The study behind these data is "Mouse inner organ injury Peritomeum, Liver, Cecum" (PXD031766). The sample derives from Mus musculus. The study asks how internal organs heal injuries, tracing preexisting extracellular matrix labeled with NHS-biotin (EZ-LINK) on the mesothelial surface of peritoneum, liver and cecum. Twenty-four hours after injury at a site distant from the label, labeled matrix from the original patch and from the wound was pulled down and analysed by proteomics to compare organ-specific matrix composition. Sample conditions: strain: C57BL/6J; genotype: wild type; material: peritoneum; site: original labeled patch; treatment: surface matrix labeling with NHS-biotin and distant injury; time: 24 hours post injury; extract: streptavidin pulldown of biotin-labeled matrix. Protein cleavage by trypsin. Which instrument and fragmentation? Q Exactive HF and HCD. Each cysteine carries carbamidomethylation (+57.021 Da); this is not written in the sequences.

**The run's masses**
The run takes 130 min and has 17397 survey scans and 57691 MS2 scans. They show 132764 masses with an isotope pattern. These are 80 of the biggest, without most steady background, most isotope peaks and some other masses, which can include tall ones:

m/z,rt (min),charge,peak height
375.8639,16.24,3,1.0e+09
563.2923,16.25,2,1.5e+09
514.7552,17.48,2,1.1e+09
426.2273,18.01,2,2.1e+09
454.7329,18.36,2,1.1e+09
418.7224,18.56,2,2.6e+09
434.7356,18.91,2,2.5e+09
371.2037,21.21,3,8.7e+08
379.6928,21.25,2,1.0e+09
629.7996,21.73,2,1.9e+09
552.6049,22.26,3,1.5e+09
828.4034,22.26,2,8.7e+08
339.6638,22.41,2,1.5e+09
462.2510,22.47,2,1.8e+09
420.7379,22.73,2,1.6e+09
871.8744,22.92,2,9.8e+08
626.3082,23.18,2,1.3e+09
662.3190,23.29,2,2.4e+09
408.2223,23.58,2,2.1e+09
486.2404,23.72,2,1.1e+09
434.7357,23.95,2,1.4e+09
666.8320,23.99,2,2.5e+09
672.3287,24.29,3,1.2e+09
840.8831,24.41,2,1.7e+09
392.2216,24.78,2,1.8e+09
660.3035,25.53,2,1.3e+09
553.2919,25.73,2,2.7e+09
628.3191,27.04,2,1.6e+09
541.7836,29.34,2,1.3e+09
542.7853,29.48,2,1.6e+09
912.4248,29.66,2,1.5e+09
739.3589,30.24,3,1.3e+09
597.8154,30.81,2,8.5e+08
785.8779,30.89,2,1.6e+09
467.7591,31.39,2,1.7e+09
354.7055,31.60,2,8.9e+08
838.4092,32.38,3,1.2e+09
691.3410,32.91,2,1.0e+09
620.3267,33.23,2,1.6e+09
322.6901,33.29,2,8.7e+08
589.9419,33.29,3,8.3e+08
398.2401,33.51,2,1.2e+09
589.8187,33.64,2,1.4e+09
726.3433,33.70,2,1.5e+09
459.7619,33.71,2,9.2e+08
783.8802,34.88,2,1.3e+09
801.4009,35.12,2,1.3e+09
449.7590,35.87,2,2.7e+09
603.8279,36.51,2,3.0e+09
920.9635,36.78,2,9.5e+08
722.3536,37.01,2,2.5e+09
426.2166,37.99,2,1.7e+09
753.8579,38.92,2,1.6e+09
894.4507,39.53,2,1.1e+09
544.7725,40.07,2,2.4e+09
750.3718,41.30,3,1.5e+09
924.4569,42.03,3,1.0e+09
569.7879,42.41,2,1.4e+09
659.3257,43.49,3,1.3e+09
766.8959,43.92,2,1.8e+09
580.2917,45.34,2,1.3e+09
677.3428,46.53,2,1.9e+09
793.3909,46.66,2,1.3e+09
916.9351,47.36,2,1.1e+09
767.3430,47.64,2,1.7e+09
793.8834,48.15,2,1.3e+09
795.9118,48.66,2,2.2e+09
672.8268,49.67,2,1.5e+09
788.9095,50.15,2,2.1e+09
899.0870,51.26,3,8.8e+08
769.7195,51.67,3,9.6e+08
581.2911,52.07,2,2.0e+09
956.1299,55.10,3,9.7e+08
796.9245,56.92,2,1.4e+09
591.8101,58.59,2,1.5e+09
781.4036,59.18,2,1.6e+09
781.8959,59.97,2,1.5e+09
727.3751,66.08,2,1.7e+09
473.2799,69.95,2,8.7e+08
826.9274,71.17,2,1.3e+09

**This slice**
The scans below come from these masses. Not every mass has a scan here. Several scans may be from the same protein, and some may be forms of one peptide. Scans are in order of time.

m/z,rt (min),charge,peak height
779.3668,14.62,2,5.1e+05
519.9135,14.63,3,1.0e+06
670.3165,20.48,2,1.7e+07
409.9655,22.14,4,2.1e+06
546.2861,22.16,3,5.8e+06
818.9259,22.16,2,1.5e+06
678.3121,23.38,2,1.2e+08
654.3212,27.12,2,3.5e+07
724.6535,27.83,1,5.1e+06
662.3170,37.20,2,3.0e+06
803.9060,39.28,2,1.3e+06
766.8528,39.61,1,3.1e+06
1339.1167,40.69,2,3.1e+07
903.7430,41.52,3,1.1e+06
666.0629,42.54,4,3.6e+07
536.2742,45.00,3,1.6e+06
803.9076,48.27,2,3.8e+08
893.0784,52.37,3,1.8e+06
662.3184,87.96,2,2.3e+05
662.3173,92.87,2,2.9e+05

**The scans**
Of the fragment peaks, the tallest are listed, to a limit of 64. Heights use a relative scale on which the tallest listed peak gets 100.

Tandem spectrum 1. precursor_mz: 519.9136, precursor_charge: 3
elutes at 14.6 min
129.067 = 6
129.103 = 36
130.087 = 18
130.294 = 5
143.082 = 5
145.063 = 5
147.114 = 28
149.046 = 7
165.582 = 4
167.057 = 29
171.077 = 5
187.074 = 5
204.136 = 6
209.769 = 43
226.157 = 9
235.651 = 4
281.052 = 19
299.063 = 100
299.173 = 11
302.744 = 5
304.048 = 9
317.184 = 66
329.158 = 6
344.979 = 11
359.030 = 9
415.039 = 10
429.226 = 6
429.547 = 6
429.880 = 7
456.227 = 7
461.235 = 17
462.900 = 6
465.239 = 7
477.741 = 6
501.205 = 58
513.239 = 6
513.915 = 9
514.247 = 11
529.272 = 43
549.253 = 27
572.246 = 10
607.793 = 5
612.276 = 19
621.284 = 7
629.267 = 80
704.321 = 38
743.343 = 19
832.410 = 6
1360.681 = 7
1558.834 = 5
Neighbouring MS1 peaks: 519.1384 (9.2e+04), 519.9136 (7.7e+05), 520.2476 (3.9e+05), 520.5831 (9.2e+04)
Peptide call: GDRGDAGPKGADGSP[+15.9949]GK, 0.90
Labelled peaks:
* 147.114 = y1 +K
* 204.136 = y2 +G
* 317.184 = y3 +P[+15.9949]
* 461.235 = y5 +GS
* 704.321 = y8 +GAD
* 832.410 = y9 +K
* 465.239 = y10++ +P
* 529.272 = y12++ +AG
* 329.158 = b3 +GDR
* 501.205 = b5 +GD
* 572.246 = b6 +A
* 629.267 = b7 +G
* 456.227 = b10++ +PKG
* 549.253 = b12++ +AD
* 621.284 = b14++ +GS
* 129.103 = y1-H2O
* 130.087 = y1-NH3
* 299.173 = y3-H2O
* 612.276 = b14-H2O++
* 145.063 = a2
* 513.915 = prec-H2O+++
* 514.247 = prec-NH3+++
* 129.067 = int. AG
* 143.082 = int. P[+15.9949]G-CO
* 171.077 = int. P[+15.9949]G
* 187.074 = int. DA
* 226.157 = int. PK

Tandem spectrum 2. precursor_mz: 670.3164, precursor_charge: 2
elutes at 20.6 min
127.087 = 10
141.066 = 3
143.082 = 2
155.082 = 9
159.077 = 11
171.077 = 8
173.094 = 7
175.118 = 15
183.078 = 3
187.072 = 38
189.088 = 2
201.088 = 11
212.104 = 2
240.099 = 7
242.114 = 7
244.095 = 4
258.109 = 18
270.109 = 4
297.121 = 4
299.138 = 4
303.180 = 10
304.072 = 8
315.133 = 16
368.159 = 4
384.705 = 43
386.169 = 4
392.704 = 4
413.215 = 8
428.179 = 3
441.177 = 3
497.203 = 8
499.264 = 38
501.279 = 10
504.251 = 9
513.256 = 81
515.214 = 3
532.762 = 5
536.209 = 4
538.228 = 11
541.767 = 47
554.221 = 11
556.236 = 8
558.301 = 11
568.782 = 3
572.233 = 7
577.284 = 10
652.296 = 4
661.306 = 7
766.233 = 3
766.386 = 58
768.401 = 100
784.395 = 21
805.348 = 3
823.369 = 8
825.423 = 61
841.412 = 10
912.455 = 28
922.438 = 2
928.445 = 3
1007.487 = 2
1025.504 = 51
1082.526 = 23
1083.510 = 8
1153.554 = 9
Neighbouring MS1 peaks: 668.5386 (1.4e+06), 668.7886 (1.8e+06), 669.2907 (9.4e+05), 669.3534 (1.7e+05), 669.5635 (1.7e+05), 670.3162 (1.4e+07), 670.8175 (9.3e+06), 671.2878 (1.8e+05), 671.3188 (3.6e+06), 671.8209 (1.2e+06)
Peptide call: GEAGP[+15.9949]SGPP[+15.9949]GPTGAR, 0.70; something unlisted, 0.30
Labelled peaks:
* 175.118 = y1 +R
* 303.180 = y3 +GA
* 501.279 = y5 +PT
* 558.301 = y6 +G
* 768.401 = y8 +PP[+15.9949]
* 384.705 = y8++
* 825.423 = y9 +G
* 413.215 = y9++
* 912.455 = y10 +S
* 1025.504 = y11 +P[+15.9949]
* 513.256 = y11++
* 1082.526 = y12 +G
* 541.767 = y12++
* 1153.554 = y13 +A
* 577.284 = y13++
* 187.072 = b2 +GE
* 258.109 = b3 +A
* 315.133 = b4 +G
* 428.179 = b5 +P[+15.9949]
* 515.214 = b6 +S
* 572.233 = b7 +G
* 1007.487 = y11-H2O
* 504.251 = y11-H2O++
* 532.762 = y12-H2O++
* 240.099 = b3-H2O
* 297.121 = b4-H2O
* 497.203 = b6-H2O
* 554.221 = b7-H2O
* 159.077 = a2
* 661.306 = prec-H2O++
* 127.087 = int. GP-CO
* 143.082 = int. GP[+15.9949]-CO
* 155.082 = int. GP
* 171.077 = int. GP[+15.9949]
* 173.094 = int. EA-CO
* 183.078 = int. EA-H2O
* 201.088 = int. EA
* 242.114 = int. AGP[+15.9949]

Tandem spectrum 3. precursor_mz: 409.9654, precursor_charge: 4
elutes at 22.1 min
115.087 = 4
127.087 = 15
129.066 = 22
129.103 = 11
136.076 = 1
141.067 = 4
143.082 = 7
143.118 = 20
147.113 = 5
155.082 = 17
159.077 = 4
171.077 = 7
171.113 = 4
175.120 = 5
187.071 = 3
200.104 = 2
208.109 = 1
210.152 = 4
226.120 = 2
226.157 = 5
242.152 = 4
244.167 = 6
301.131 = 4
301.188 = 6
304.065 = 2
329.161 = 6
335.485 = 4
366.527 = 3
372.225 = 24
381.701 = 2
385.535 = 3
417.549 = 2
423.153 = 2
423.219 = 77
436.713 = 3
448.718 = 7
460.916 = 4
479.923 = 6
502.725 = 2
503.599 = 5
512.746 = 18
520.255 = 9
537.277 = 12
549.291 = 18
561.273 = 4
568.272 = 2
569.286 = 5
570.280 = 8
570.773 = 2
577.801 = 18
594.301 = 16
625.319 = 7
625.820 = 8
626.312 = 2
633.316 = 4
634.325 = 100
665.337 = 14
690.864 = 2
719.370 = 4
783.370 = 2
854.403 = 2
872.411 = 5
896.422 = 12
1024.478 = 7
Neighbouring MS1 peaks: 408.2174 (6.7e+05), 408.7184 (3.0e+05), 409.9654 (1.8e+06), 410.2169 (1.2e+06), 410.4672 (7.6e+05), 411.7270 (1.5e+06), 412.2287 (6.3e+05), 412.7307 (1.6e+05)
Peptide call: GAAGLP[+15.9949]GPKGDRGDAGPK, 0.90
Labelled peaks:
* 147.113 = y1 +K
* 244.167 = y2 +P
* 301.188 = y3 +G
* 372.225 = y4 +A
* 436.713 = y9++
* 549.291 = y11++ +PK
* 366.527 = y11+++
* 577.801 = y12++ +G
* 385.535 = y12+++
* 634.325 = y13++ +P[+15.9949]
* 423.219 = y13+++
* 690.864 = y14++ +L
* 460.916 = y14+++
* 719.370 = y15++ +G
* 479.923 = y15+++
* 503.599 = y16+++ +A
* 129.066 = b2 +GA
* 200.104 = b3 +A
* 633.316 = b14++
* 129.103 = y1-H2O
* 226.157 = y2-H2O
* 569.286 = y12-NH3++
* 625.319 = y13-H2O++
* 115.087 = int. AA-CO
* 127.087 = int. GP-CO
* 143.082 = int. AA
* 143.118 = int. GL-CO
* 155.082 = int. GP
* 159.077 = int. DA-CO
* 171.077 = int. P[+15.9949]G
* 171.113 = int. GL
* 187.071 = int. DA
* 226.120 = int. AGP
* 242.152 = int. AGL
* 568.272 = int. P[+15.9949]GPKGD
* 625.820 = y13-H2O++ iso1

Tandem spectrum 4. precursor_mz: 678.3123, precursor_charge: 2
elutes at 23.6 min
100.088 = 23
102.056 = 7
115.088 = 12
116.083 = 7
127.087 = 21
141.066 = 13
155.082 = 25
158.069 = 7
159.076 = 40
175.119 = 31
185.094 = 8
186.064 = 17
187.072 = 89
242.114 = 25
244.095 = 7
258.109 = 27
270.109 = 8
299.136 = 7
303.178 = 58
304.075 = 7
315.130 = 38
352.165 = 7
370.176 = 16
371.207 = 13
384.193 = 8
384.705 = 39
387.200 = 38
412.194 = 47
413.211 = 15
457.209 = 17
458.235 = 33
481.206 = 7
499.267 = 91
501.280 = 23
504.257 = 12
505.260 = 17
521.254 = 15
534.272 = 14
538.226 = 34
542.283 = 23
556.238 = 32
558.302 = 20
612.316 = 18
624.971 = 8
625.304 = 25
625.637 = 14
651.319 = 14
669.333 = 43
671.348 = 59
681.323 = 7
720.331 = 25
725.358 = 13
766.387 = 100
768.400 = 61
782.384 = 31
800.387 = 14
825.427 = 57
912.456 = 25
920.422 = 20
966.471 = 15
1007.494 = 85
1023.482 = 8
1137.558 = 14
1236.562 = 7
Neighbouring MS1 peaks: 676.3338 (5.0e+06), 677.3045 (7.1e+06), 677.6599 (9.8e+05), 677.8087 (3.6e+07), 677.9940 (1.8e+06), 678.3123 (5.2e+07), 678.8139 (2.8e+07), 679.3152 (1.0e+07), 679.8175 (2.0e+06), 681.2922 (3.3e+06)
Peptide call: GEAGPSGP[+15.9949]P[+15.9949]GP[+15.9949]TGAR, 0.30; GEAGP[+15.9949]SGP[+15.9949]P[+15.9949]GPTGAR, 0.10; something unlisted, 0.60
Labelled peaks, assuming the first:
* 175.119 = y1 +R
* 303.178 = y3 +GA
* 800.387 = y8
* 521.254 = y11++ +PSG
* 187.072 = b2 +GE
* 258.109 = b3 +A
* 315.130 = b4 +G
* 556.238 = b7 +PSG
* 387.200 = y4-NH3
* 499.267 = y5-H2O
* 669.333 = y7-H2O
* 782.384 = y8-H2O
* 1023.482 = y11-H2O
* 481.206 = b6-H2O
* 538.226 = b7-H2O
* 159.076 = a2
* 242.114 = int. GPS
* 299.136 = int. GPSG
* 102.056 = E immonium

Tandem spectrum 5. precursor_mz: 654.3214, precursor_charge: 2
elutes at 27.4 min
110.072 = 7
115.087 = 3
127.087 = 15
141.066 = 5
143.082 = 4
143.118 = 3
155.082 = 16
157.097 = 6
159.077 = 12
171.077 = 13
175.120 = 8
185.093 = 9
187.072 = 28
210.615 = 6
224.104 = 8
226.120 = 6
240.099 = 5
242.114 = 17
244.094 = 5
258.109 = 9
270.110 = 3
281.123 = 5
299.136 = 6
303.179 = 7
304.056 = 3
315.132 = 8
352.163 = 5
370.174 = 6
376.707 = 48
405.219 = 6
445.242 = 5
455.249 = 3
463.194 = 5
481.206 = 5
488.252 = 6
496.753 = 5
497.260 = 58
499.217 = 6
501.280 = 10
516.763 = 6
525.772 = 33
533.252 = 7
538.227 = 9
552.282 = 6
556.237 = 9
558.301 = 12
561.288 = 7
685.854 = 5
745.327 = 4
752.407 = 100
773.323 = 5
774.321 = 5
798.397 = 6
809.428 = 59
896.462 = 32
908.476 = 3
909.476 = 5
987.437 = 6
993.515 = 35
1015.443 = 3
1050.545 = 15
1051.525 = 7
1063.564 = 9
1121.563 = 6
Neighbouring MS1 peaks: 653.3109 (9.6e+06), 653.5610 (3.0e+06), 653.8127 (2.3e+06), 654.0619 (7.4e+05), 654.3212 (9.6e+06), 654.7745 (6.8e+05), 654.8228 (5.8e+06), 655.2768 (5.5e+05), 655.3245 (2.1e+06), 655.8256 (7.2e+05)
Peptide call: GEAGPSGPPGPTGAR, 0.99
Labelled peaks:
* 175.120 = y1 +R
* 303.179 = y3 +GA
* 501.280 = y5 +PT
* 558.301 = y6 +G
* 752.407 = y8 +PP
* 376.707 = y8++
* 809.428 = y9 +G
* 405.219 = y9++
* 896.462 = y10 +S
* 993.515 = y11 +P
* 497.260 = y11++
* 1050.545 = y12 +G
* 525.772 = y12++
* 1121.563 = y13 +A
* 561.288 = y13++
* 187.072 = b2 +GE
* 258.109 = b3 +A
* 315.132 = b4 +G
* 499.217 = b6 +PS
* 556.237 = b7 +G
* 488.252 = y11-H2O++
* 516.763 = y12-H2O++
* 552.282 = y13-H2O++
* 240.099 = b3-H2O
* 481.206 = b6-H2O
* 538.227 = b7-H2O
* 159.077 = a2
* 127.087 = int. GP-CO
* 155.082 = int. GP
* 157.097 = int. PS-CO
* 185.093 = int. PS
* 224.104 = int. GPS-H2O
* 226.120 = int. AGP
* 242.114 = int. GPS
* 299.136 = int. GPSG

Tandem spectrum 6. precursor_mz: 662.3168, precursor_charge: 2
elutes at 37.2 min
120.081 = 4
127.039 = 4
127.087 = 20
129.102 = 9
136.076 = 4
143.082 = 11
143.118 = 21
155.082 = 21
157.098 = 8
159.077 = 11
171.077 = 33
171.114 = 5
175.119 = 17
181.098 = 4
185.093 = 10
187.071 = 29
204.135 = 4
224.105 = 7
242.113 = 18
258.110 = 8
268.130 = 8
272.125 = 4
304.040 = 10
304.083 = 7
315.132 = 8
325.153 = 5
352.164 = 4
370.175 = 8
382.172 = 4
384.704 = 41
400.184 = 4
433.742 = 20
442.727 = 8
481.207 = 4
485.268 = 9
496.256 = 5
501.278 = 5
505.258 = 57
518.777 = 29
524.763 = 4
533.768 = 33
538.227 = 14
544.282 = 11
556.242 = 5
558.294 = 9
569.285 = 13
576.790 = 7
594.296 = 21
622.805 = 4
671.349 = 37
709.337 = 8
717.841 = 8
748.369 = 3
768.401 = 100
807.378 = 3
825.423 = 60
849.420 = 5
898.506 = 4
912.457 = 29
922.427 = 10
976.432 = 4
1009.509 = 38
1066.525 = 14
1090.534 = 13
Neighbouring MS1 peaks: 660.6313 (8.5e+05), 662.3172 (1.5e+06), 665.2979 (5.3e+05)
Against scan 5, this peptide measures about 15.99 Da heavier. Recurring here: that scan's b2, b3, b4, b7, y1, y5 and y6. Shifted by that mass, divided by the ion's charge: scan 5's y8 to 768.401, y8++ to 384.704, y9 to 825.423, y10 to 912.457, y11 to 1009.509.
Peptide call: GEAGPSGPP[+15.9949]GPTGAR, 0.75; something unlisted, 0.25
Labelled peaks:
* 175.119 = y1 +R
* 501.278 = y5
* 558.294 = y6 +G
* 671.349 = y7 +P[+15.9949]
* 768.401 = y8 +P
* 384.704 = y8++
* 825.423 = y9 +G
* 912.457 = y10 +S
* 1009.509 = y11 +P
* 505.258 = y11++
* 1066.525 = y12 +G
* 533.768 = y12++
* 569.285 = y13++ +A
* 187.071 = b2 +GE
* 258.110 = b3 +A
* 315.132 = b4 +G
* 556.242 = b7 +PSG
* 496.256 = y11-H2O++
* 524.763 = y12-H2O++
* 481.207 = b6-H2O
* 538.227 = b7-H2O
* 159.077 = a2
* 127.087 = int. GP-CO
* 143.082 = int. P[+15.9949]G-CO
* 155.082 = int. GP
* 157.098 = int. PS-CO
* 171.077 = int. P[+15.9949]G
* 185.093 = int. PS
* 224.105 = int. GPS-H2O
* 242.113 = int. GPS
* 268.130 = int. GPP[+15.9949]
* 325.153 = int. GPP[+15.9949]G

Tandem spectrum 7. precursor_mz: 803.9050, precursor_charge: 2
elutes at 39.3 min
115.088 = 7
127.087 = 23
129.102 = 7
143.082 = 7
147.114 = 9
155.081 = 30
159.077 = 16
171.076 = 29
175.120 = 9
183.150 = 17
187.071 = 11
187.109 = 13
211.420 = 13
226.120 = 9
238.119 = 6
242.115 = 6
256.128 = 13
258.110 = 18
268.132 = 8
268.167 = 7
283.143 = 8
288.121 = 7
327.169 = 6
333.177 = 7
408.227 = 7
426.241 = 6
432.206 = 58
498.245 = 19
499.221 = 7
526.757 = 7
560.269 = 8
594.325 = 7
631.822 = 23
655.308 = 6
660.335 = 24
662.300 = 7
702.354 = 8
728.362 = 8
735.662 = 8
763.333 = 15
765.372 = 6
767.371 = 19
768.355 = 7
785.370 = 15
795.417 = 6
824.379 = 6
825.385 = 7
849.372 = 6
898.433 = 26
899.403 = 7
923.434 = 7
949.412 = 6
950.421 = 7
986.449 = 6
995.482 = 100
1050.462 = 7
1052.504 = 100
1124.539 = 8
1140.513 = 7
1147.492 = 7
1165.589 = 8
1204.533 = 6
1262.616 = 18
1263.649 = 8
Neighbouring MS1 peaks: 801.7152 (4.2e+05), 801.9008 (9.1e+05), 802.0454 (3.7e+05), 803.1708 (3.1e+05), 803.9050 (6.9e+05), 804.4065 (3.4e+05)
Peptide call: no peptide assigned

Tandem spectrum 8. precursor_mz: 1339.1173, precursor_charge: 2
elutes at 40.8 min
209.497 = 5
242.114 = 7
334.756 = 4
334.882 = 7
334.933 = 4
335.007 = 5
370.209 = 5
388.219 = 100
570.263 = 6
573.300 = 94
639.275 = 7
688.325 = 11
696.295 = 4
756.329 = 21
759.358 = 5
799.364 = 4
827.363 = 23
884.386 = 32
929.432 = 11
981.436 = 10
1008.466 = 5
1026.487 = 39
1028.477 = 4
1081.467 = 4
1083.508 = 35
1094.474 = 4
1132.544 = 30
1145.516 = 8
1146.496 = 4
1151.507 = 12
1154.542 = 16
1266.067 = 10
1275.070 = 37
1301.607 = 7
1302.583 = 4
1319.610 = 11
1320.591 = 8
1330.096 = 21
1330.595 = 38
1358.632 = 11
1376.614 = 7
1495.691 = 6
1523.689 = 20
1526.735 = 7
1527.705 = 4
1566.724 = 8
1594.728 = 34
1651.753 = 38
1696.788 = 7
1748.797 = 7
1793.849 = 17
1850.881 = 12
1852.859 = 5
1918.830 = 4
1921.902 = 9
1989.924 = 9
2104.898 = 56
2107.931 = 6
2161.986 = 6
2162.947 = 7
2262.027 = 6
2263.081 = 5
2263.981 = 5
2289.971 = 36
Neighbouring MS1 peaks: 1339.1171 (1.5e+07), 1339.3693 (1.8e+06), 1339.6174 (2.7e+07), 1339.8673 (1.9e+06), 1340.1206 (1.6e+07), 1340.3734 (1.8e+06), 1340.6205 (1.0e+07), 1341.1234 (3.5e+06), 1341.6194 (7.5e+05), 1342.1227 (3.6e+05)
Peptide call: GAP[+15.9949]GDRGEAGPP[+15.9949]GPAGFAGPP[+15.9949]GADGQP[+15.9949]GAK, 0.75; something unlisted, 0.25
Labelled peaks:
* 388.219 = y4
* 573.300 = y6 +GQ
* 688.325 = y7 +D
* 759.358 = y8 +A
* 929.432 = y10 +P[+15.9949]G
* 1026.487 = y11 +P
* 1083.508 = y12 +G
* 1154.542 = y13 +A
* 1301.607 = y14 +F
* 1358.632 = y15 +G
* 1526.735 = y17 +PA
* 1696.788 = y19 +P[+15.9949]G
* 1793.849 = y20 +P
* 1850.881 = y21 +G
* 1921.902 = y22 +A
* 1132.544 = y25++ +RGE
* 1275.070 = y28++ +P[+15.9949]GD
* 242.114 = b3 +GAP[+15.9949]
* 570.263 = b6 +GDR
* 756.329 = b8 +GE
* 827.363 = b9 +A
* 884.386 = b10 +G
* 981.436 = b11 +P
* 1094.474 = b12 +P[+15.9949]
* 1151.507 = b13 +G
* 1319.610 = b15 +PA
* 1376.614 = b16 +G
* 1523.689 = b17 +F
* 1594.728 = b18 +A
* 1651.753 = b19 +G
* 1748.797 = b20 +P
* 1989.924 = b23 +P[+15.9949]GA
* 2104.898 = b24 +D
* 2161.986 = b25 +G
* 1081.467 = b25++
* 1145.516 = b26++ +Q
* 1266.067 = b29++ +P[+15.9949]GA
* 370.209 = y4-H2O
* 799.364 = y9-NH3
* 1008.466 = y11-H2O
* 1566.724 = y18-NH3
* 1302.583 = b15-NH3
* 1495.691 = a17
* 1330.096 = prec-H2O++
* 1330.595 = prec-NH3++

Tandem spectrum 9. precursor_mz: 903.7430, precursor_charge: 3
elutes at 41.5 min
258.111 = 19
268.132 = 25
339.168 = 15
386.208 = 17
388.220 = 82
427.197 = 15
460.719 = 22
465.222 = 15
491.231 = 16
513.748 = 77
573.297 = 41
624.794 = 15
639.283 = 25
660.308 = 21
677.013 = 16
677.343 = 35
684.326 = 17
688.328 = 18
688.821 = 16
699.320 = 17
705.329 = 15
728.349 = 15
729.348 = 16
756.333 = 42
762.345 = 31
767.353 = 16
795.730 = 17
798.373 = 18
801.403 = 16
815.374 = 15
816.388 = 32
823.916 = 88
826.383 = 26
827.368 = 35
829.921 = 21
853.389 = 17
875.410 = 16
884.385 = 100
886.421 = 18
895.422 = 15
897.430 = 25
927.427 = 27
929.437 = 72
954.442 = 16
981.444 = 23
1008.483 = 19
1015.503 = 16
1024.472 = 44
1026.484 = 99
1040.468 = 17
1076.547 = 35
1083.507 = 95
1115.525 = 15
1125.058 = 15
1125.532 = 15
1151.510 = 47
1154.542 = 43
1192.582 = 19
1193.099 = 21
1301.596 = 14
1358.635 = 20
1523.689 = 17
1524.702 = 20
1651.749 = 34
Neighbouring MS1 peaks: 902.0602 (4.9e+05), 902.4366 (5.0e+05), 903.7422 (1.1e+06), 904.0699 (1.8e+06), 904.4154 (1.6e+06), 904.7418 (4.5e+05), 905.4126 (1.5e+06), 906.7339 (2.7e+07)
Peptide call: GAP[+15.9949]GDRGEAGP[+15.9949]P[+15.9949]GP[+15.9949]AGFAGPP[+15.9949]GADGQP[+15.9949]GAK, 0.35; something unlisted, 0.65
Labelled peaks:
* 388.220 = y4
* 573.297 = y6 +GQ
* 688.328 = y7 +D
* 816.388 = y9 +GA
* 929.437 = y10 +P[+15.9949]
* 465.222 = y10++
* 1026.484 = y11 +P
* 513.748 = y11++
* 1083.507 = y12 +G
* 1154.542 = y13 +A
* 1301.596 = y14 +F
* 1358.635 = y15 +G
* 756.333 = b8
* 827.368 = b9 +A
* 884.385 = b10 +G
* 798.373 = y9-H2O
* 1008.483 = y11-H2O
* 1524.702 = y17-H2O
* 258.111 = int. GEA
* 268.132 = int. GPP[+15.9949]
* 339.168 = int. AGPP[+15.9949]

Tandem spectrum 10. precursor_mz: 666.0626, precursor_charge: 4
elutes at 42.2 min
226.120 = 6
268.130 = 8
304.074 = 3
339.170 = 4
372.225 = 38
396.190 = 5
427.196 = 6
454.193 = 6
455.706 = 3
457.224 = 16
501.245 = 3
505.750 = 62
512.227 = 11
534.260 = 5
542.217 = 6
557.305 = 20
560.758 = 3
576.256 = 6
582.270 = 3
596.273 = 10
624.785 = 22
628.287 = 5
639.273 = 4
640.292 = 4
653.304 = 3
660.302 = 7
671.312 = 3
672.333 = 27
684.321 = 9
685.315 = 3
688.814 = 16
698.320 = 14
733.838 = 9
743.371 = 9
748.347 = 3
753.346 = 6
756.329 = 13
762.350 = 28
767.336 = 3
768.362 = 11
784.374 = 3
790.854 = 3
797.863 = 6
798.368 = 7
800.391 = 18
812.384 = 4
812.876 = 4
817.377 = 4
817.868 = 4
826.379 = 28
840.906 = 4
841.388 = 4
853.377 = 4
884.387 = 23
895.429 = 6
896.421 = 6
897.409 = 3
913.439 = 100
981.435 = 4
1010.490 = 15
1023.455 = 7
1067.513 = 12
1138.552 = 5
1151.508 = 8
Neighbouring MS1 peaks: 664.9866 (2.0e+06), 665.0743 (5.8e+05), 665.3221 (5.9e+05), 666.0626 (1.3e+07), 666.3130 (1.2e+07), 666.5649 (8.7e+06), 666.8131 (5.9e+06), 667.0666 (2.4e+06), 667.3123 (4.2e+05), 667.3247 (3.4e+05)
Peptide call: GAP[+15.9949]GDRGEAGPP[+15.9949]GPAGFAGPP[+15.9949]GADGQPGAK, 0.60; something unlisted, 0.40
Labelled peaks:
* 372.225 = y4
* 557.305 = y6 +GQ
* 672.333 = y7 +D
* 743.371 = y8 +A
* 800.391 = y9 +G
* 913.439 = y10 +P[+15.9949]
* 457.224 = y10++
* 1010.490 = y11 +P
* 505.750 = y11++
* 1067.513 = y12 +G
* 534.260 = y12++
* 1138.552 = y13 +A
* 784.374 = y18++
* 840.906 = y19++ +P[+15.9949]
* 756.329 = b8
* 884.387 = b10 +AG
* 981.435 = b11 +P
* 1151.508 = b13 +P[+15.9949]G
* 576.256 = b13++
* 624.785 = b14++ +P
* 660.302 = b15++ +A
* 688.814 = b16++ +G
* 762.350 = b17++ +F
* 797.863 = b18++ +A
* 826.379 = b19++ +G
* 895.429 = y10-H2O
* 896.421 = y10-NH3
* 753.346 = b17-H2O++
* 817.377 = b19-H2O++
* 817.868 = b19-NH3++
* 226.120 = int. QP
* 268.130 = int. GPP[+15.9949]
* 396.190 = int. P[+15.9949]GPAG
* 454.193 = int. PP[+15.9949]GAD
* 501.245 = int. PAGFAG
* 798.368 = b18++ iso1

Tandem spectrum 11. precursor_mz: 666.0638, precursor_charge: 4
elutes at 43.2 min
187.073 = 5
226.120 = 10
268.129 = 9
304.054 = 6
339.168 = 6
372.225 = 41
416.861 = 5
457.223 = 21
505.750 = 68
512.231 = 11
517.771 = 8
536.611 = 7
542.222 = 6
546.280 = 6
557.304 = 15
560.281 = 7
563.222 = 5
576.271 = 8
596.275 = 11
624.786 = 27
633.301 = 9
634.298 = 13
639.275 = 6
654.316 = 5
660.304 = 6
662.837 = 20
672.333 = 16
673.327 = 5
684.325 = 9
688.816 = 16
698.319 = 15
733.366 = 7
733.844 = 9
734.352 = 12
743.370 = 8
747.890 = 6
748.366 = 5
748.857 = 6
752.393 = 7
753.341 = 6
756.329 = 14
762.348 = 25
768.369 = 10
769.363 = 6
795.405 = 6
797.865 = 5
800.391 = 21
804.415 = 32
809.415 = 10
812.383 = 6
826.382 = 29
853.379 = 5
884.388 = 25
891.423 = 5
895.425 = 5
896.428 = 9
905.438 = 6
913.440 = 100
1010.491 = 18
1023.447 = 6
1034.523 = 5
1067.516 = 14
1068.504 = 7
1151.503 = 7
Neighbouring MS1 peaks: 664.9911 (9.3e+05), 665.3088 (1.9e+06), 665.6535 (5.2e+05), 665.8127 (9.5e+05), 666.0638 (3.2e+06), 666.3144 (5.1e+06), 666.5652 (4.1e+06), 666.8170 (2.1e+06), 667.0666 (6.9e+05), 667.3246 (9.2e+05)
Peptide call: GAP[+15.9949]GDRGEAGPP[+15.9949]GPAGFAGPP[+15.9949]GADGQPGAK, 0.35; something unlisted, 0.65
Labelled peaks:
* 372.225 = y4
* 557.304 = y6 +GQ
* 672.333 = y7 +D
* 743.370 = y8 +A
* 800.391 = y9 +G
* 913.440 = y10 +P[+15.9949]
* 457.223 = y10++
* 1010.491 = y11 +P
* 505.750 = y11++
* 1067.516 = y12 +G
* 756.329 = b8
* 884.388 = b10 +AG
* 1151.503 = b13 +PP[+15.9949]G
* 624.786 = b14++ +P
* 660.304 = b15++ +A
* 688.816 = b16++ +G
* 762.348 = b17++ +F
* 797.865 = b18++ +A
* 826.382 = b19++ +G
* 654.316 = y7-H2O
* 895.425 = y10-H2O
* 753.341 = b17-H2O++
* 187.073 = int. GE
* 226.120 = int. QP
* 268.129 = int. GPP[+15.9949]
* 339.168 = int. AGPP[+15.9949]
* 542.222 = int. P[+15.9949]GADGQ

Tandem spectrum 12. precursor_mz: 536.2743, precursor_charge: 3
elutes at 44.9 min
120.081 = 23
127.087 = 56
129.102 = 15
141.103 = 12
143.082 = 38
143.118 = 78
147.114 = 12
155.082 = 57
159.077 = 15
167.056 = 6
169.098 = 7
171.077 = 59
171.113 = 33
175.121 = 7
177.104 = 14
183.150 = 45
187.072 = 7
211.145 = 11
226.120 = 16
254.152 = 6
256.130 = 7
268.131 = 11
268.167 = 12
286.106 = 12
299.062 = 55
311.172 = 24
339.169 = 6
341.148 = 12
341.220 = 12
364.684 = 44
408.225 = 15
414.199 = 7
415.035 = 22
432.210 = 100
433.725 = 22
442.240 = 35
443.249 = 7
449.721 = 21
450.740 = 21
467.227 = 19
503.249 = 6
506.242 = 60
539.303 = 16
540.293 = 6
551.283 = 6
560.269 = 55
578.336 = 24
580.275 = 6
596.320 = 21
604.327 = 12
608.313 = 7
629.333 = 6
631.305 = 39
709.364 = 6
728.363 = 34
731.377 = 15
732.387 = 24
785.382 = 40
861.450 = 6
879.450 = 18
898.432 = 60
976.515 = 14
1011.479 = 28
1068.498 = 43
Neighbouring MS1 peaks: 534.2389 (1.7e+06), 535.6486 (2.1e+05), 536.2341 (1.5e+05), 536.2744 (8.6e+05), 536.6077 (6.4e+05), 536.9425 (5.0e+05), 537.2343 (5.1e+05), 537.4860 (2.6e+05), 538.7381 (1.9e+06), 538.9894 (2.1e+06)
Peptide call: GLTGPIGP[+15.9949]P[+15.9949]GPAGAP[+15.9949]GDK, 0.75; something unlisted, 0.25
Labelled peaks:
* 147.114 = y1 +K
* 432.210 = y4 +P[+15.9949]GD
* 503.249 = y5 +A
* 560.269 = y6 +G
* 631.305 = y7 +A
* 728.363 = y8 +P
* 364.684 = y8++
* 785.382 = y9 +G
* 898.432 = y10 +P[+15.9949]
* 449.721 = y10++
* 1011.479 = y11 +P[+15.9949]
* 506.242 = y11++
* 1068.498 = y12 +G
* 171.113 = b2 +GL
* 879.450 = b10
* 976.515 = b11 +P
* 129.102 = y1-H2O
* 414.199 = y4-H2O
* 254.152 = b3-H2O
* 311.172 = b4-H2O
* 408.225 = b5-H2O
* 578.336 = b7-H2O
* 861.450 = b10-H2O
* 143.118 = a2
* 127.087 = int. GP-CO
* 141.103 = int. PA-CO
* 143.082 = int. GP[+15.9949]-CO
* 155.082 = int. GP
* 159.077 = int. TG
* 169.098 = int. PA
* 171.077 = int. GP[+15.9949]
* 183.150 = int. PI-CO
* 211.145 = int. PI
* 226.120 = int. GPA
* 256.130 = int. TGP
* 268.131 = int. P[+15.9949]GP
* 268.167 = int. GPI
* 286.106 = int. P[+15.9949]GD
* 339.169 = int. P[+15.9949]GPA
* 341.148 = int. GP[+15.9949]P[+15.9949]G
* 467.227 = int. P[+15.9949]GPAGA
* 551.283 = int. PIGP[+15.9949]P[+15.9949]G

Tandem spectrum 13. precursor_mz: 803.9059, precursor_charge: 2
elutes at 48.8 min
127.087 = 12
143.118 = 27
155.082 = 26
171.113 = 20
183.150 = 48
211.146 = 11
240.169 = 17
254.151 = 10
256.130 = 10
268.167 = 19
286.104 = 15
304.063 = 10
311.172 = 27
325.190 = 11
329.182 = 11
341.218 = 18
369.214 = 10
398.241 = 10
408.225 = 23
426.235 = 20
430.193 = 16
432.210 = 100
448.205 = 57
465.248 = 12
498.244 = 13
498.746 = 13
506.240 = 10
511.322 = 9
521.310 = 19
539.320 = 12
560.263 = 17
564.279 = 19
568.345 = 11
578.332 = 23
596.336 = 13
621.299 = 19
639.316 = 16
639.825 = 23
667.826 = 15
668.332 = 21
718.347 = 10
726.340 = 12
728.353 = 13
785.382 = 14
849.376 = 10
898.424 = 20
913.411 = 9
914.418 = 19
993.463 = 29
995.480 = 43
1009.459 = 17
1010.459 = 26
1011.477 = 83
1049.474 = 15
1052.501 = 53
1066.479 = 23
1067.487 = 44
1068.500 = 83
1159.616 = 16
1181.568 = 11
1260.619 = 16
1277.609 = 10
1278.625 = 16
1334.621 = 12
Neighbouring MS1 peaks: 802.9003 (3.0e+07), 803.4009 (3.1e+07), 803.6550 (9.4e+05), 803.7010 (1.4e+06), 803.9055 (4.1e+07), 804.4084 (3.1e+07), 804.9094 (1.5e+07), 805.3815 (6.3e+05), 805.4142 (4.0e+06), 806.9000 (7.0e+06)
Peptide call: GLTGPIGP[+15.9949]P[+15.9949]GPAGAP[+15.9949]GDK, 0.75; something unlisted, 0.25
Labelled peaks:
* 432.210 = y4
* 560.263 = y6 +GA
* 728.353 = y8 +PA
* 785.382 = y9 +G
* 898.424 = y10 +P[+15.9949]
* 1011.477 = y11 +P[+15.9949]
* 506.240 = y11++
* 1068.500 = y12 +G
* 1181.568 = y13 +I
* 1278.625 = y14 +P
* 639.825 = y14++
* 668.332 = y15++ +G
* 171.113 = b2 +GL
* 329.182 = b4 +TG
* 426.235 = b5 +P
* 539.320 = b6 +I
* 596.336 = b7 +G
* 993.463 = y11-H2O
* 1260.619 = y14-H2O
* 254.151 = b3-H2O
* 311.172 = b4-H2O
* 408.225 = b5-H2O
* 521.310 = b6-H2O
* 578.332 = b7-H2O
* 143.118 = a2
* 398.241 = a5
* 511.322 = a6
* 568.345 = a7
* 127.087 = int. GP-CO
* 155.082 = int. GP
* 183.150 = int. PI-CO
* 211.146 = int. PI
* 256.130 = int. TGP
* 268.167 = int. GPI
* 286.104 = int. P[+15.9949]GD
* 325.190 = int. GPIG
* 369.214 = int. LTGP

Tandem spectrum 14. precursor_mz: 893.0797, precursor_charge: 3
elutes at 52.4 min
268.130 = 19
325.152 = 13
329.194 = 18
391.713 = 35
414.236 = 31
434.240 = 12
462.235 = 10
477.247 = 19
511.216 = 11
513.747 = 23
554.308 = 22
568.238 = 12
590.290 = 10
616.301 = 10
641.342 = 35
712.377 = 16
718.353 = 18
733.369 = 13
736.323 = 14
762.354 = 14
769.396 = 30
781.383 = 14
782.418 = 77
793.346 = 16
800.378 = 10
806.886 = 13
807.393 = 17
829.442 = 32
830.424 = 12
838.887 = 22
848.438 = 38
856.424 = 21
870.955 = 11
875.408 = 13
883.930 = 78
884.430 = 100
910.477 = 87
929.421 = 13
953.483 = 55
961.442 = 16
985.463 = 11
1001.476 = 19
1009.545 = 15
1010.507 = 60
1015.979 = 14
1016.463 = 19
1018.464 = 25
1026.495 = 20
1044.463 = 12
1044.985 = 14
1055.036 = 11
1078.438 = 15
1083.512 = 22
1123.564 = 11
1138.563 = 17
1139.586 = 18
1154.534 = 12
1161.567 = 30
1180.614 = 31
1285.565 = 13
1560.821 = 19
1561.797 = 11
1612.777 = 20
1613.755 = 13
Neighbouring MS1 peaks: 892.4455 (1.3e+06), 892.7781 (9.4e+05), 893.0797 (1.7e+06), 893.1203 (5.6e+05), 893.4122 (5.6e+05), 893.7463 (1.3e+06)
Peptide call: GAP[+15.9949]GDRGEAGPP[+15.9949]GPAGFAGPP[+15.9949]GADGQP[+15.9949]GAK, 0.15; GAPGDRGEAGPP[+15.9949]GP[+15.9949]AGFAGPP[+15.9949]GADGQP[+15.9949]GAK, 0.10; GAP[+15.9949]GDRGEAGPPGP[+15.9949]AGFAGPP[+15.9949]GADGQP[+15.9949]GAK, 0.10; something unlisted, 0.65
Labelled peaks, assuming the first:
* 929.421 = y10
* 1026.495 = y11 +P
* 513.747 = y11++
* 1083.512 = y12 +G
* 1154.534 = y13 +A
* 961.442 = y22++
* 762.354 = b17++
* 1044.463 = b24-NH3++

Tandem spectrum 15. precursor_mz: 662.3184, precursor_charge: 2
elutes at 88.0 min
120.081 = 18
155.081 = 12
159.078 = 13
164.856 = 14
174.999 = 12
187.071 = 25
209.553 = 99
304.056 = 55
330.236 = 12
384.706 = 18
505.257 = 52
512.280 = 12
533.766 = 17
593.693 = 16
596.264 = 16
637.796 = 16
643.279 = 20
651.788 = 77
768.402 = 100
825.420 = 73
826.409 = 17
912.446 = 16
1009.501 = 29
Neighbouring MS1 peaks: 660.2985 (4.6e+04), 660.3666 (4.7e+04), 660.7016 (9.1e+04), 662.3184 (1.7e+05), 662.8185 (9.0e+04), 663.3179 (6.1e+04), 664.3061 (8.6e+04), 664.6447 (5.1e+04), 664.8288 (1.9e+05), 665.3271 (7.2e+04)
Peptide call: GEAGPSGPP[+15.9949]GPTGAR, 0.35; something unlisted, 0.65
Labelled peaks:
* 768.402 = y8
* 384.706 = y8++
* 825.420 = y9 +G
* 912.446 = y10 +S
* 1009.501 = y11 +P
* 505.257 = y11++
* 533.766 = y12++ +G
* 187.071 = b2 +GE
* 159.078 = a2
* 155.081 = int. GP

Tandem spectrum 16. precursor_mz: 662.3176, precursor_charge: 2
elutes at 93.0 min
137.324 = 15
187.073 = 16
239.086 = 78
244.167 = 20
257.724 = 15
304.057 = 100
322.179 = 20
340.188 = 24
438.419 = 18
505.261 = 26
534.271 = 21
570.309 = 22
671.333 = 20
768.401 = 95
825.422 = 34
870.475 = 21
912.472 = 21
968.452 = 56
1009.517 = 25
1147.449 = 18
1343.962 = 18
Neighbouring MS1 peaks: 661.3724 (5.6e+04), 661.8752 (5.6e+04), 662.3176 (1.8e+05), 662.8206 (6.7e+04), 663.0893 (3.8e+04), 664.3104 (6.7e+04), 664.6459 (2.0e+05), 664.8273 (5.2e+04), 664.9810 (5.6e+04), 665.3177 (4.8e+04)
Peptide call: GEAGPSGPP[+15.9949]GPTGAR, 0.35; something unlisted, 0.65
Labelled peaks:
* 768.401 = y8
* 825.422 = y9 +G
* 912.472 = y10 +S
* 1009.517 = y11 +P
* 505.261 = y11++
* 187.073 = b2 +GE

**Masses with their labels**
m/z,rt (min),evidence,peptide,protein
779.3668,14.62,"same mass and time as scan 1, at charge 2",GDRGDAGPKGADGSP[+15.9949]GK,Col1a1
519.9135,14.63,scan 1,GDRGDAGPKGADGSP[+15.9949]GK,Col1a1
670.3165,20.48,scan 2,GEAGP[+15.9949]SGPP[+15.9949]GPTGAR (uncertain),"Col1a1, if the peptide is right"
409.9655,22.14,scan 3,GAAGLP[+15.9949]GPKGDRGDAGPK,Col1a1
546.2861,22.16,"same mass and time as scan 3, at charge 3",GAAGLP[+15.9949]GPKGDRGDAGPK,Col1a1
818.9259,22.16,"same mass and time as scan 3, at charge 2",GAAGLP[+15.9949]GPKGDRGDAGPK,Col1a1
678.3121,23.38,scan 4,GEAGPSGP[+15.9949]P[+15.9949]GP[+15.9949]TGAR (only a guess),"Col1a1, if the peptide is right"
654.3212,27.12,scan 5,GEAGPSGPPGPTGAR,Col1a1
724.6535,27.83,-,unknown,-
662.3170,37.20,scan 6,GEAGPSGPP[+15.9949]GPTGAR (uncertain),"Col1a1, if the peptide is right"
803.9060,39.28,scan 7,unknown,-
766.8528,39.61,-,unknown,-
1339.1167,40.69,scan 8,GAP[+15.9949]GDRGEAGPP[+15.9949]GPAGFAGPP[+15.9949]GADGQP[+15.9949]GAK (uncertain),"Col1a1, if the peptide is right"
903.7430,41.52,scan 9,GAP[+15.9949]GDRGEAGP[+15.9949]P[+15.9949]GP[+15.9949]AGFAGPP[+15.9949]GADGQP[+15.9949]GAK (only a guess),"Col1a1, if the peptide is right"
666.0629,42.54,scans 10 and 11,GAP[+15.9949]GDRGEAGPP[+15.9949]GPAGFAGPP[+15.9949]GADGQPGAK (uncertain),"Col1a1, if the peptide is right"
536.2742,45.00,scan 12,GLTGPIGP[+15.9949]P[+15.9949]GPAGAP[+15.9949]GDK (uncertain),"Col1a1, if the peptide is right"
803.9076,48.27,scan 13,GLTGPIGP[+15.9949]P[+15.9949]GPAGAP[+15.9949]GDK (uncertain),"Col1a1, if the peptide is right"
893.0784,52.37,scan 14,GAP[+15.9949]GDRGEAGPP[+15.9949]GPAGFAGPP[+15.9949]GADGQP[+15.9949]GAK (only a guess),"Col1a1, if the peptide is right"
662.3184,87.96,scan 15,GEAGPSGPP[+15.9949]GPTGAR (only a guess),"Col1a1, if the peptide is right"
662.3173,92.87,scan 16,GEAGPSGPP[+15.9949]GPTGAR (only a guess),"Col1a1, if the peptide is right"

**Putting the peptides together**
- Scans 1, 3 and 5: 3 peptides of Collagen alpha-1(I) chain (Col1a1, P11087). These scans cover residues 723-748 and 771-785 of its 1453 residues. Scans 2, 4, 6, 8, 9, 10, 11, 12, 13, 14, 15 and 16 may belong here too.